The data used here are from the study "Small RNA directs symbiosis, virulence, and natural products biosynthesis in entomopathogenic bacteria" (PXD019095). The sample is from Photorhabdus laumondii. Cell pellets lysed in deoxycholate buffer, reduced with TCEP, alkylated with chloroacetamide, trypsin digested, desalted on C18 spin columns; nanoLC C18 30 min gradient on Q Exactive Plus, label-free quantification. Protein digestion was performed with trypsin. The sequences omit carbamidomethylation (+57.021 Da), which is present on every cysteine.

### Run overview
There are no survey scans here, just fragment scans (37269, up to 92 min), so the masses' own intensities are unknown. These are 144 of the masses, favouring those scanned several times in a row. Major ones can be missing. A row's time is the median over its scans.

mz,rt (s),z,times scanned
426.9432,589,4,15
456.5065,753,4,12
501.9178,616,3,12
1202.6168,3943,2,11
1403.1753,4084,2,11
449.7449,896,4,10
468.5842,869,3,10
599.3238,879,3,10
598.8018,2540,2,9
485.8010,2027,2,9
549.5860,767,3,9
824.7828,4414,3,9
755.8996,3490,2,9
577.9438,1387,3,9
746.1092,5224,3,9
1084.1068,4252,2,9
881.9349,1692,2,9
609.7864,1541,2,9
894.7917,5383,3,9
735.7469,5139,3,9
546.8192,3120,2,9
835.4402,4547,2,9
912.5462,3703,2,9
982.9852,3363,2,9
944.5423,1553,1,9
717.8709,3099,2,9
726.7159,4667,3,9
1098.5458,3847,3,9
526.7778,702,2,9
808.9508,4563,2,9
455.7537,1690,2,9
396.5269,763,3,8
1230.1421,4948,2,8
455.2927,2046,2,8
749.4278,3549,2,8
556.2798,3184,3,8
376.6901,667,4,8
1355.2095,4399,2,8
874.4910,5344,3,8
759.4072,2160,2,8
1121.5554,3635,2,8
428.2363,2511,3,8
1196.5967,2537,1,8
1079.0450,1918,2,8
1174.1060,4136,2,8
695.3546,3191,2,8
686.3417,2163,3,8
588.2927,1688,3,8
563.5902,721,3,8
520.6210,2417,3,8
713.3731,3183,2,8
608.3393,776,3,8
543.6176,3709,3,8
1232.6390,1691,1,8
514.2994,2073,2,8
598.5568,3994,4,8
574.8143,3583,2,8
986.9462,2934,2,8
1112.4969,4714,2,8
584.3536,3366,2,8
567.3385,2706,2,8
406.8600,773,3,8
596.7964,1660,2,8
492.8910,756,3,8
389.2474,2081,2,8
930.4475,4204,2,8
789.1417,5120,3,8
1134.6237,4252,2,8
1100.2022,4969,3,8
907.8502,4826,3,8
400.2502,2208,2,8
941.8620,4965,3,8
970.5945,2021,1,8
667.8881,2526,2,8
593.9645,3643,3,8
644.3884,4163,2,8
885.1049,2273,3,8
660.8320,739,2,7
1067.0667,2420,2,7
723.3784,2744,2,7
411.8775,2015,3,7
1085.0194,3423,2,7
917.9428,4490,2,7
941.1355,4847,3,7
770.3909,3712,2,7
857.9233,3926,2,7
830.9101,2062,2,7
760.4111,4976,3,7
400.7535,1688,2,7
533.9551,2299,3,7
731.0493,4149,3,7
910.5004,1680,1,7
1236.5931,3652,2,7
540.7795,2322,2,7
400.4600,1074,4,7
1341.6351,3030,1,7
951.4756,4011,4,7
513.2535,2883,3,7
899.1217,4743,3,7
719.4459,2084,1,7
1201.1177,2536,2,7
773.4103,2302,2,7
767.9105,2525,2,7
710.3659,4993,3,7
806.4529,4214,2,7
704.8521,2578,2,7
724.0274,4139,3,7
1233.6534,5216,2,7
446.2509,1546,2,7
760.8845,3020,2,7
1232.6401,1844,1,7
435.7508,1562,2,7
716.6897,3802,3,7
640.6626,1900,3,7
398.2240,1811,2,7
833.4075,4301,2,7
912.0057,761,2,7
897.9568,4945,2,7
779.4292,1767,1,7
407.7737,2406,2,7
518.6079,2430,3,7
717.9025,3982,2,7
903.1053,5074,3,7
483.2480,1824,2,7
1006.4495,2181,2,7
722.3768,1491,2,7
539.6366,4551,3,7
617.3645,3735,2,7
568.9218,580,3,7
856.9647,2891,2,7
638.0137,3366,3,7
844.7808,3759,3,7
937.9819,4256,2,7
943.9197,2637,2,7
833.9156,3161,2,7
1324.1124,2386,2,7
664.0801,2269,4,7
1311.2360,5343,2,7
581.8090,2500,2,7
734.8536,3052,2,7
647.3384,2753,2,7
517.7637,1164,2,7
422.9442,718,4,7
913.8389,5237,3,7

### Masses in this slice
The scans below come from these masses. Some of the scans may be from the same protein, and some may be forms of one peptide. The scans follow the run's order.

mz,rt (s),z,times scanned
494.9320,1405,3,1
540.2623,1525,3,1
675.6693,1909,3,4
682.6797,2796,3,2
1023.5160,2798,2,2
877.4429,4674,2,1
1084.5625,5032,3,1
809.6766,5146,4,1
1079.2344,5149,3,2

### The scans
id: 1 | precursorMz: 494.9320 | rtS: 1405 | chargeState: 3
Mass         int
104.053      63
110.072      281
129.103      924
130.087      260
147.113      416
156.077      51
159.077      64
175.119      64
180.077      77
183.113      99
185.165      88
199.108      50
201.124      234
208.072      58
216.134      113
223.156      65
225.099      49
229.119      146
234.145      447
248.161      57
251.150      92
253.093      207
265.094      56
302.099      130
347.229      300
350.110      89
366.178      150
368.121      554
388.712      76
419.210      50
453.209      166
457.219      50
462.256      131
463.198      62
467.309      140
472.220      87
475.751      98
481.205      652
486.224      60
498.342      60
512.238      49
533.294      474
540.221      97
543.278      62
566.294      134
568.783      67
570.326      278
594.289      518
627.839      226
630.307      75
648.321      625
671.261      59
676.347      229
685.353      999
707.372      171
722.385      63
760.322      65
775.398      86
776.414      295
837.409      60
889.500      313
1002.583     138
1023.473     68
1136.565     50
Interpreted peaks:
110.072 immonium H
129.103 y(1)-H2O
130.087 y(1)-NH3
147.113 y(1)
201.124 a(2)
216.134 y(2)-H2O
223.156 HI-CO internal
225.099 DH-CO internal
229.119 b(2)
234.145 y(2)
251.150 HI internal
253.093 DH internal
302.099 N[Deamidated]AD internal
347.229 y(3)
366.178 DHI internal
368.121 DDH internal
388.712 y(7) 2+
453.209 a(4)
462.256 y(4)
463.198 b(4)-H2O
475.751 b(8) 2+
481.205 b(4)
533.294 y(5)
566.294 a(5)
568.783 b(10) 2+
570.326 y(10) 2+
594.289 b(5)
627.839 y(11) 2+
630.307 y(6)-H2O
648.321 y(6)
676.347 y(12)-H2O 2+
685.353 y(12) 2+
707.372 b(6)
776.414 y(7)
889.500 y(8)
1002.583 y(9)
1136.565 b(10)
Candidates, best first:
* IDDHIIKN[Deamidated]ADLSK (very strong, 99%)
Protein: Pole-localizer protein TmaR (tmaR, Q7N376)

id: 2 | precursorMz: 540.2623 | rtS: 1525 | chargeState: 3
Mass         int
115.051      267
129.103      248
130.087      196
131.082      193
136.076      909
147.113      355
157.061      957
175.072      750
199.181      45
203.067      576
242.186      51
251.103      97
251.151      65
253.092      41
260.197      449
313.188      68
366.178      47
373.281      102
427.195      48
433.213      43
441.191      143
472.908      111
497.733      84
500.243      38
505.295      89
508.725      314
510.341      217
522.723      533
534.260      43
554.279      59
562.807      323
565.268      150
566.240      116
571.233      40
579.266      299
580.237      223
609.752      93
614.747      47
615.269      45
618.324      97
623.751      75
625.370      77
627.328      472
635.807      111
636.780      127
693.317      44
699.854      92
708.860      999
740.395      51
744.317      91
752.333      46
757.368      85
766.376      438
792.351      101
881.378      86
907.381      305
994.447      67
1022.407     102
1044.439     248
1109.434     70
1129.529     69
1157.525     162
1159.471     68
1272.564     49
Interpreted peaks:
129.103 y(1)-H2O
130.087 y(1)-NH3
136.076 immonium Y
147.113 y(1)
175.072 a(2)
203.067 b(2)
242.186 y(2)-H2O
251.151 HI internal
253.092 DH internal
260.197 y(2)
313.188 y(5) 2+
366.178 DHI internal
373.281 y(3)
472.908 y(11) 3+
500.243 DRID internal
505.295 y(8) 2+
510.341 y(4)
534.260 precursor-H2O 3+
562.807 y(9) 2+
614.747 b(10)-H2O 2+
618.324 y(10)-H2O 2+
623.751 b(10) 2+
625.370 y(5)
627.328 y(10) 2+
699.854 y(11)-H2O 2+
708.860 y(11) 2+
740.395 y(6)
757.368 y(12)-H2O 2+
766.376 y(12) 2+
1109.434 b(9)
Candidates, best first:
* SDYEDRIDDHIIK (very strong, 99%)
Protein: Pole-localizer protein TmaR (tmaR, Q7N376)

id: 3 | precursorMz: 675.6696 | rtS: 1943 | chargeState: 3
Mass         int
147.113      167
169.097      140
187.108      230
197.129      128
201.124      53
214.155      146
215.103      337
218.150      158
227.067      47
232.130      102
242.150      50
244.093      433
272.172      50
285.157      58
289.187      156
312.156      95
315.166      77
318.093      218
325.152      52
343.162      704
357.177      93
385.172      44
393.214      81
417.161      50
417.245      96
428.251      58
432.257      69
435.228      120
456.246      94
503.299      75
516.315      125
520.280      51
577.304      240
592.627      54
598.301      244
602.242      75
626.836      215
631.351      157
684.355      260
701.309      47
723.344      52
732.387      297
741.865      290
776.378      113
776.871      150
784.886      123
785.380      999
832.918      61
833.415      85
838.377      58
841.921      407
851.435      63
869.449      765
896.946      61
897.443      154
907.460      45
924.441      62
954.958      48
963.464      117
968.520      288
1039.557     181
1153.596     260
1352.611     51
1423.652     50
Interpreted peaks: no ion series assigned
Candidates, best first: no peptide assigned
Seems to contain ions of: VDQLSNDVNAVHTDVQAAK, 3+, precursor 675.34. Ions: y(1) 147.113, b(2) 215.103, y(2) 218.150, y(3) 289.187, b(3) 343.162, y(4) 417.245, b(4) 456.246, y(5) 516.315, y(7) 732.387, y(8) 869.449, y(9) 968.520, y(10) 1039.557, y(11) 1153.596

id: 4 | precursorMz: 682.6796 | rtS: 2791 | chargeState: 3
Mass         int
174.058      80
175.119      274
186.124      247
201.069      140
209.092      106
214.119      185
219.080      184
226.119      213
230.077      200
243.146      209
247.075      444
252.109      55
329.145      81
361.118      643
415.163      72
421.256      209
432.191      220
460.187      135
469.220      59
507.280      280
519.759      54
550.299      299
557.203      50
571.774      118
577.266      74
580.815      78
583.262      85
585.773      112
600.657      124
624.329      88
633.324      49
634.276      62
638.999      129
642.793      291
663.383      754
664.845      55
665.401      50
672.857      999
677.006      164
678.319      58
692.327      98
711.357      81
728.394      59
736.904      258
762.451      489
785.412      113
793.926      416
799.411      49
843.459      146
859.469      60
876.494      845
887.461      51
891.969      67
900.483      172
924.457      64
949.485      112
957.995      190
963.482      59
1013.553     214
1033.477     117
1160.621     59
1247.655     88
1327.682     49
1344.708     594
Interpreted peaks:
175.119 y(1)
186.124 NV-CO internal
214.119 NV internal
219.080 a(2)
230.077 DN internal
243.146 NK internal
247.075 b(2)
252.109 HN internal
329.145 DNV internal
361.118 b(3)
421.256 y(3)
432.191 a(4)
460.187 b(4)
469.220 PSFH internal
507.280 y(8) 2+
550.299 y(4)
557.203 b(5)-NH3
580.815 y(9) 2+
583.262 PSFHN internal
585.773 b(10) 2+
600.657 y(15) 3+
624.329 y(10) 2+
634.276 b(11)-NH3 2+
638.999 y(16) 3+
642.793 b(11) 2+
663.383 y(5)
672.857 y(11) 2+
677.006 precursor-NH3 3+
692.327 b(12) 2+
728.394 y(12)-NH3 2+
736.904 y(12) 2+
762.451 y(6)
785.412 y(13)-NH3 2+
793.926 y(13) 2+
843.459 y(14) 2+
859.469 y(7)-NH3
876.494 y(7)
891.969 y(15)-NH3 2+
900.483 y(15) 2+
949.485 y(16)-NH3 2+
957.995 y(16) 2+
1013.553 y(8)
1033.477 b(9)
1160.621 y(9)
1247.655 y(10)
1327.682 y(11)-NH3
1344.708 y(11)
Candidates, best first:
* MDNVNKPSFHNVLEFVR (very strong, 99%)
Protein: Pole-localizer protein TmaR (tmaR, Q7N376)

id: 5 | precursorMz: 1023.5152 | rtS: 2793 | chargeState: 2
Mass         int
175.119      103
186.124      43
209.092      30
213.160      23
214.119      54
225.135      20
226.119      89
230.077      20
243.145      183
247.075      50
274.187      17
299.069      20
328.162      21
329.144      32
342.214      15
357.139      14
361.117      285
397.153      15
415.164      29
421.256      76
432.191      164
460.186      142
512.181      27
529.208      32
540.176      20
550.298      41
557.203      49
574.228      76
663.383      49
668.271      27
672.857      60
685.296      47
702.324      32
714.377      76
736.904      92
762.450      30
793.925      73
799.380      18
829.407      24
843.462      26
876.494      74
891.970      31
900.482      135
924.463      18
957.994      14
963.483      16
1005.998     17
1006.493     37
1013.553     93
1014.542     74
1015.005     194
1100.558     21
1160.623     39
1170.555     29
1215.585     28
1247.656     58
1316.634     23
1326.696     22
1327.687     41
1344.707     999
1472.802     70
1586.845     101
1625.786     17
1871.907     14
The same neutral mass as scan 4, in a different charge state and at about the same time. Recurring here: scan 4's y(10), y(11), y(11) 2+, y(12) 2+, y(13) 2+, y(14) 2+, y(15) 2+ and y(16) 2+.
Interpreted peaks:
175.119 y(1)
186.124 NV-CO internal
213.160 VL internal
214.119 NV internal
230.077 DN internal
243.145 NK internal
247.075 b(2)
274.187 y(2)
328.162 NVN internal
329.144 DNV internal
342.214 VNK internal
361.117 b(3)
421.256 y(3)
432.191 a(4)
460.186 b(4)
550.298 y(4)
557.203 b(5)-NH3
574.228 b(5)
663.383 y(5)
672.857 y(11) 2+
685.296 b(6)-NH3
702.324 b(6)
736.904 y(12) 2+
762.450 y(6)
793.925 y(13) 2+
799.380 b(7)
843.462 y(14) 2+
876.494 y(7)
891.970 y(15)-NH3 2+
900.482 y(15) 2+
957.994 y(16) 2+
1013.553 y(8)
1014.542 y(8) M+1
1015.005 precursor-NH3 2+
1160.623 y(9)
1247.656 y(10)
1326.696 y(11)-H2O
1327.687 y(11)-NH3
1344.707 y(11)
1472.802 y(12)
1586.845 y(13)
1625.786 b(14)
1871.907 b(16)
Candidates, best first:
* MDNVNKPSFHNVLEFVR (very strong, 99%)
Protein: Pole-localizer protein TmaR (tmaR, Q7N376)

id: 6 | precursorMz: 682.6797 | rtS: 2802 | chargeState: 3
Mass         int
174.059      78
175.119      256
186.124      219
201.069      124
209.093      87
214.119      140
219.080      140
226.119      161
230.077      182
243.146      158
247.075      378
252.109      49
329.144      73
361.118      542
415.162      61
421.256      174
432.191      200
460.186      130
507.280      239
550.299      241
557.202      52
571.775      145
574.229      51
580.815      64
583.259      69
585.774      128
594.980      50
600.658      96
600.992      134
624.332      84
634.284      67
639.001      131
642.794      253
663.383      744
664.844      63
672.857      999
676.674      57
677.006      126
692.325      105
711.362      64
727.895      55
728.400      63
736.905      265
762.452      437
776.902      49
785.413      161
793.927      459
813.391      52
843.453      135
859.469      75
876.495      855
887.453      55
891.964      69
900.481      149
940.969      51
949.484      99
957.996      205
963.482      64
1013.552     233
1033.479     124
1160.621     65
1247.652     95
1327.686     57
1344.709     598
The same precursor as scan 4 and at about the same time. Recurring here: that scan's y(11) 2+, y(12) 2+, y(13) 2+, y(14) 2+, y(15) 2+, y(15) 3+, y(16) 2+ and y(16) 3+.
Interpreted peaks:
175.119 y(1)
186.124 NV-CO internal
214.119 NV internal
219.080 a(2)
230.077 DN internal
243.146 NK internal
247.075 b(2)
252.109 HN internal
329.144 DNV internal
361.118 b(3)
421.256 y(3)
432.191 a(4)
460.186 b(4)
507.280 y(8) 2+
550.299 y(4)
557.202 b(5)-NH3
574.229 b(5)
580.815 y(9) 2+
583.259 PSFHN internal
585.774 b(10) 2+
600.658 y(15) 3+
600.992 y(15) 3+ M+1
624.332 y(10) 2+
634.284 b(11)-NH3 2+
639.001 y(16) 3+
642.794 b(11) 2+
663.383 y(5)
672.857 y(11) 2+
676.674 precursor-H2O 3+
677.006 precursor-NH3 3+
692.325 b(12) 2+
727.895 y(12)-H2O 2+
728.400 y(12)-H2O 2+ M+1
736.905 y(12) 2+
762.452 y(6)
785.413 y(13)-NH3 2+
793.927 y(13) 2+
813.391 b(14) 2+
843.453 y(14) 2+
859.469 y(7)-NH3
876.495 y(7)
891.964 y(15)-NH3 2+
900.481 y(15) 2+
949.484 y(16)-NH3 2+
957.996 y(16) 2+
1013.552 y(8)
1033.479 b(9)
1160.621 y(9)
1247.652 y(10)
1327.686 y(11)-NH3
1344.709 y(11)
Candidates, best first:
* MDNVNKPSFHNVLEFVR (very strong, 99%)
Protein: Pole-localizer protein TmaR (tmaR, Q7N376)

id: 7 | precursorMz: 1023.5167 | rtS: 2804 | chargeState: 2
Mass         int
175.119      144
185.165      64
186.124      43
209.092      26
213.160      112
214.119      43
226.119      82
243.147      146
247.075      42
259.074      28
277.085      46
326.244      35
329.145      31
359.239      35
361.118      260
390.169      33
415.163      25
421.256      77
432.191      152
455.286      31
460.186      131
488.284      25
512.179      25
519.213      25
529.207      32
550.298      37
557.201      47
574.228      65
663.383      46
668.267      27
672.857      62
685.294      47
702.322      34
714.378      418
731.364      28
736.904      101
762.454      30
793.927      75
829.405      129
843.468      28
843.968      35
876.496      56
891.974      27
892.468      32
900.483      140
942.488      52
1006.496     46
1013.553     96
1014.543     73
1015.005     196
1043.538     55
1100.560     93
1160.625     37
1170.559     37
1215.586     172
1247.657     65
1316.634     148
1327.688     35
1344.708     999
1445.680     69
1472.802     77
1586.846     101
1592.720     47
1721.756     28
The same neutral mass as scan 6, in a different charge state and at about the same time. Shared peaks include scan 6's y(9), y(10), y(11), y(11) 2+, y(12) 2+, y(13) 2+, y(14) 2+ and y(15) 2+.
Interpreted peaks:
175.119 y(1)
185.165 VL-CO internal
186.124 NV-CO internal
213.160 VL internal
214.119 NV internal
243.147 NK internal
247.075 b(2)
329.145 DNV internal
361.118 b(3)
421.256 y(3)
432.191 a(4)
460.186 b(4)
550.298 y(4)
557.201 b(5)-NH3
574.228 b(5)
663.383 y(5)
672.857 y(11) 2+
685.294 b(6)-NH3
702.322 b(6)
736.904 y(12) 2+
762.454 y(6)
793.927 y(13) 2+
843.468 y(14) 2+
843.968 y(14) 2+ M+1
876.496 y(7)
891.974 y(15)-NH3 2+
892.468 y(15)-NH3 2+ M+1
900.483 y(15) 2+
1013.553 y(8)
1014.543 y(8) M+1
1015.005 precursor-NH3 2+
1160.625 y(9)
1247.657 y(10)
1327.688 y(11)-NH3
1344.708 y(11)
1472.802 y(12)
1586.846 y(13)
Candidates, best first:
* MDNVNKPSFHNVLEFVR (very strong, 99%)
Protein: Pole-localizer protein TmaR (tmaR, Q7N376)

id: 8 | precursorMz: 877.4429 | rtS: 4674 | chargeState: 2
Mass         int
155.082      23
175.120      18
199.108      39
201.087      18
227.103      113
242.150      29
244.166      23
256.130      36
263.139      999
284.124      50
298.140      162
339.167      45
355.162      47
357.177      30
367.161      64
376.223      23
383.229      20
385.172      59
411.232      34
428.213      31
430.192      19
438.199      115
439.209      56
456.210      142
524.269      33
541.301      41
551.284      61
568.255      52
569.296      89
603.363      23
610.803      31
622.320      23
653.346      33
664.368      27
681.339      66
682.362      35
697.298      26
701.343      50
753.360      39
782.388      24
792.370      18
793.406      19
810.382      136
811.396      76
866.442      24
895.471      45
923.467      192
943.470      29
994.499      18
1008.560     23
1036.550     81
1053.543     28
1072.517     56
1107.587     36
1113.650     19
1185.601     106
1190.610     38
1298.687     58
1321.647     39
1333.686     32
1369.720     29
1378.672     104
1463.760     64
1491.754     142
Interpreted peaks: no ion series assigned
Candidates, best first: unidentified

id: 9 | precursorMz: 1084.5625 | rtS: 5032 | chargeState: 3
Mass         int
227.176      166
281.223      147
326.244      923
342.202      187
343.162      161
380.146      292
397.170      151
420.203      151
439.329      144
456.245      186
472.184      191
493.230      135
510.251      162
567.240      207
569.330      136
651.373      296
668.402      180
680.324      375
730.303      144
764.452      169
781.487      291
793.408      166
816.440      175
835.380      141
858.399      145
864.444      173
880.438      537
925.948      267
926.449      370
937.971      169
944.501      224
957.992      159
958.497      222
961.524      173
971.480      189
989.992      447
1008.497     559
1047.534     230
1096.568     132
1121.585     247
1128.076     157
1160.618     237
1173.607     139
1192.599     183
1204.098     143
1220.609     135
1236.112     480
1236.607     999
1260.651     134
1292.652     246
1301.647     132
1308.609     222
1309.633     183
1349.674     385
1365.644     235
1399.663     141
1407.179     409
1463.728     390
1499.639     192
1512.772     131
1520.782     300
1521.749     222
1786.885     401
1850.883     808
Interpreted peaks:
227.176 LL internal
326.244 b(3)
342.202 LLD internal
343.162 LDN internal
380.146 SEY internal
420.203 y(3)
439.329 b(4)
456.245 LLDN internal
493.230 LSEY internal
567.240 y(4)
651.373 b(6)-NH3
668.402 b(6)
680.324 y(5)
764.452 b(7)-NH3
781.487 b(7)
793.408 y(6)
816.440 y(7)-CH4SO
880.438 y(7)
925.948 y(16) 2+
926.449 y(16) 2+ M+1
944.501 y(8)-CH4SO
957.992 y(17)-CH4SO 2+
958.497 y(17)-CH4SO 2+ M+1
989.992 y(17) 2+
1008.497 y(8)
1121.585 y(9)
1128.076 y(19) 2+
1160.618 b(10)
1192.599 y(20) 2+
1204.098 y(21)-CH4SO 2+
1236.112 y(21) 2+
1236.607 y(10)
1260.651 y(22)-CH4SO 2+
1292.652 y(22) 2+
1301.647 y(11)-CH4SO
1349.674 y(23) 2+
1365.644 y(11)
1407.179 y(24) 2+
1463.728 y(25) 2+
1786.885 y(16)-CH4SO
1850.883 y(16)
Candidates, best first:
* VLLLDNLSEYIKPGMSIEDIQSIIM[Oxidation]NMR (strong, 90%)
* VLLLDNLSEYIKPGMSIEDIQSIIMNM[Oxidation]R (very weak, 10%)
Protein: Pole-localizer protein TmaR (tmaR, Q7N376)

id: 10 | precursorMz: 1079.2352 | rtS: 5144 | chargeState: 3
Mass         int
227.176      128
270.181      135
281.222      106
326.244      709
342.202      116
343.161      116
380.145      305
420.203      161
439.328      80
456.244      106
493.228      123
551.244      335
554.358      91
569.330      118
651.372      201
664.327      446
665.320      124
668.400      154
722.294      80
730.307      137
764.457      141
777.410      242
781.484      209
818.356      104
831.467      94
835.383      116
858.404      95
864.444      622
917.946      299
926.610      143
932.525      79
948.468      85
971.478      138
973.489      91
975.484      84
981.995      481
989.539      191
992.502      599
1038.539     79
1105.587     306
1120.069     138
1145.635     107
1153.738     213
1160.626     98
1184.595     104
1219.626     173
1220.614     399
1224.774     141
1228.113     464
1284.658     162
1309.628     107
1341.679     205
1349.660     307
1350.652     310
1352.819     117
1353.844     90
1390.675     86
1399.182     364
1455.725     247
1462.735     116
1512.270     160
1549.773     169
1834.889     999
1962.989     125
Compared with scan 9, this peptide measures about 15.98 Da lighter. Shared peaks include that scan's b(3), b(4), b(6), b(7), b(10) and y(3). Moved by the same mass: that scan's y(5) to 664.327, y(6) to 777.410, y(7) to 864.444, y(8) to 992.502, y(9) to 1105.587.
Interpreted peaks:
227.176 LL internal
326.244 b(3)
342.202 LLD internal
343.161 LDN internal
380.145 SEY internal
420.203 y(3)
439.328 b(4)
456.244 LLDN internal
493.228 LSEY internal
551.244 y(4)
554.358 b(5)
651.372 b(6)-NH3
664.327 y(5)
665.320 y(5) M+1
668.400 b(6)
764.457 b(7)-NH3
777.410 y(6)
781.484 b(7)
864.444 y(7)
917.946 y(16) 2+
973.489 y(17)-NH3 2+
975.484 y(8)-NH3
981.995 y(17) 2+
992.502 y(8)
1038.539 y(18) 2+
1105.587 y(9)
1120.069 y(19) 2+
1160.626 b(10)
1184.595 y(20) 2+
1220.614 y(10)
1228.113 y(21) 2+
1284.658 y(22) 2+
1341.679 y(23) 2+
1349.660 y(11)
1350.652 y(11) M+1
1390.675 y(24)-NH3 2+
1399.182 y(24) 2+
1455.725 y(25) 2+
1462.735 y(12)
1512.270 y(26) 2+
1549.773 y(13)
1834.889 y(16)
1962.989 y(17)
Candidates, best first:
* VLLLDNLSEYIKPGMSIEDIQSIIMNMR (very strong, 99%)
Protein: Pole-localizer protein TmaR (tmaR, Q7N376)

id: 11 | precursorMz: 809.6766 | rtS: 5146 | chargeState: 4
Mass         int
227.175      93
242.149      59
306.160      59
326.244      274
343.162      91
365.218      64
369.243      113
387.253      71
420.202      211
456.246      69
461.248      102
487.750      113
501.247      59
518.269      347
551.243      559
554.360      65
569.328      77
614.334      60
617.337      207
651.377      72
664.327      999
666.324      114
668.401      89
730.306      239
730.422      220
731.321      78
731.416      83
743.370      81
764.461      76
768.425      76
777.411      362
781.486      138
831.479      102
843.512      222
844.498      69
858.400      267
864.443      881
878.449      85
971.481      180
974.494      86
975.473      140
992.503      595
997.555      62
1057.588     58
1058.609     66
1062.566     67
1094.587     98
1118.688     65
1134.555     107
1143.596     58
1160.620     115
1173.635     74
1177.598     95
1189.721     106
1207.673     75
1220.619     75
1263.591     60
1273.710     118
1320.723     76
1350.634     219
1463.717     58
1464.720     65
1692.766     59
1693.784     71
The same neutral mass as scan 10, in a different charge state and at about the same time. Shared peaks include scan 10's b(10), y(3), y(4), y(5), y(6), y(7), y(8) and y(10).
Interpreted peaks:
227.175 LL internal
242.149 IQ internal
306.160 y(2)
326.244 b(3)
343.162 LDN internal
420.202 y(3)
456.246 LLDN internal
487.750 y(8)-H2O 2+
551.243 y(4)
554.360 b(5)
651.377 b(6)-NH3
664.327 y(5)
666.324 y(11)-H2O 2+
668.401 b(6)
764.461 b(7)-NH3
777.411 y(6)
781.486 b(7)
864.443 y(7)
974.494 y(8)-H2O
975.473 y(8)-NH3
992.503 y(8)
997.555 b(9)
1143.596 b(10)-NH3
1160.620 b(10)
1220.619 y(10)
1273.710 b(11)
Candidates, best first:
* VLLLDNLSEYIKPGMSIEDIQSIIMNMR (very strong, 99%)
Protein: Pole-localizer protein TmaR (tmaR, Q7N376)

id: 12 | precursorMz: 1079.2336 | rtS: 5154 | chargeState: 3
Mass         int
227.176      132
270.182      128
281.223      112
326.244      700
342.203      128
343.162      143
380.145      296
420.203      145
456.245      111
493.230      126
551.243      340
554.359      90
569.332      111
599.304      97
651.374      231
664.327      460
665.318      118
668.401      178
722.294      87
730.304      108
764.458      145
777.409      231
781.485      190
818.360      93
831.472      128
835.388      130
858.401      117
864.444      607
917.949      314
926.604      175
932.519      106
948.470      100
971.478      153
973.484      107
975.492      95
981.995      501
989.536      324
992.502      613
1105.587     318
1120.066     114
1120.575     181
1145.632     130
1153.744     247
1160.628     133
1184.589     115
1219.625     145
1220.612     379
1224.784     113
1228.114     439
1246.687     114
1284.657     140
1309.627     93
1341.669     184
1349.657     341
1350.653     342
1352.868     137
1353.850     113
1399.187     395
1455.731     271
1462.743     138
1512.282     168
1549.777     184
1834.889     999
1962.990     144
Same neutral mass as scan 11, in a different charge state and at about the same time. The peaks in common include scan 11's b(10), y(3), y(4), y(5), y(6), y(7), y(8) and y(10).
Interpreted peaks:
227.176 LL internal
326.244 b(3)
342.203 LLD internal
343.162 LDN internal
380.145 SEY internal
420.203 y(3)
456.245 LLDN internal
493.230 LSEY internal
551.243 y(4)
554.359 b(5)
651.374 b(6)-NH3
664.327 y(5)
668.401 b(6)
764.458 b(7)-NH3
777.409 y(6)
781.485 b(7)
864.444 y(7)
917.949 y(16) 2+
973.484 y(17)-NH3 2+
981.995 y(17) 2+
992.502 y(8)
1105.587 y(9)
1120.066 y(19) 2+
1120.575 y(19) 2+ M+1
1160.628 b(10)
1184.589 y(20) 2+
1220.612 y(10)
1228.114 y(21) 2+
1284.657 y(22) 2+
1341.669 y(23) 2+
1349.657 y(11)
1350.653 y(11) M+1
1399.187 y(24) 2+
1455.731 y(25) 2+
1462.743 y(12)
1512.282 y(26) 2+
1549.777 y(13)
1834.889 y(16)
1962.990 y(17)
Candidates, best first:
* VLLLDNLSEYIKPGMSIEDIQSIIMNMR (very strong, 99%)
Protein: Pole-localizer protein TmaR (tmaR, Q7N376)

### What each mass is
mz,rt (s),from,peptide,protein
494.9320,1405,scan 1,IDDHIIKN[Deamidated]ADLSK,tmaR
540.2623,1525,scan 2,SDYEDRIDDHIIK,tmaR
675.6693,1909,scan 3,unlabelled,-
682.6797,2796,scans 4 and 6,MDNVNKPSFHNVLEFVR,tmaR
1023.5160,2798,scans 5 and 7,MDNVNKPSFHNVLEFVR,tmaR
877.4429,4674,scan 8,unlabelled,-
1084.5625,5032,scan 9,VLLLDNLSEYIKPGMSIEDIQSIIM[Oxidation]NMR (site uncertain),tmaR
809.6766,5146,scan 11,VLLLDNLSEYIKPGMSIEDIQSIIMNMR,tmaR
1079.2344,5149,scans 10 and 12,VLLLDNLSEYIKPGMSIEDIQSIIMNMR,tmaR

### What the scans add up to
- Scans 1, 2, 4, 5, 6, 7, 9, 10, 11 and 12: 4 peptides of Pole-localizer protein TmaR (tmaR, Q7N376). These scans cover residues 1-17 and 43-89 of its 105 residues.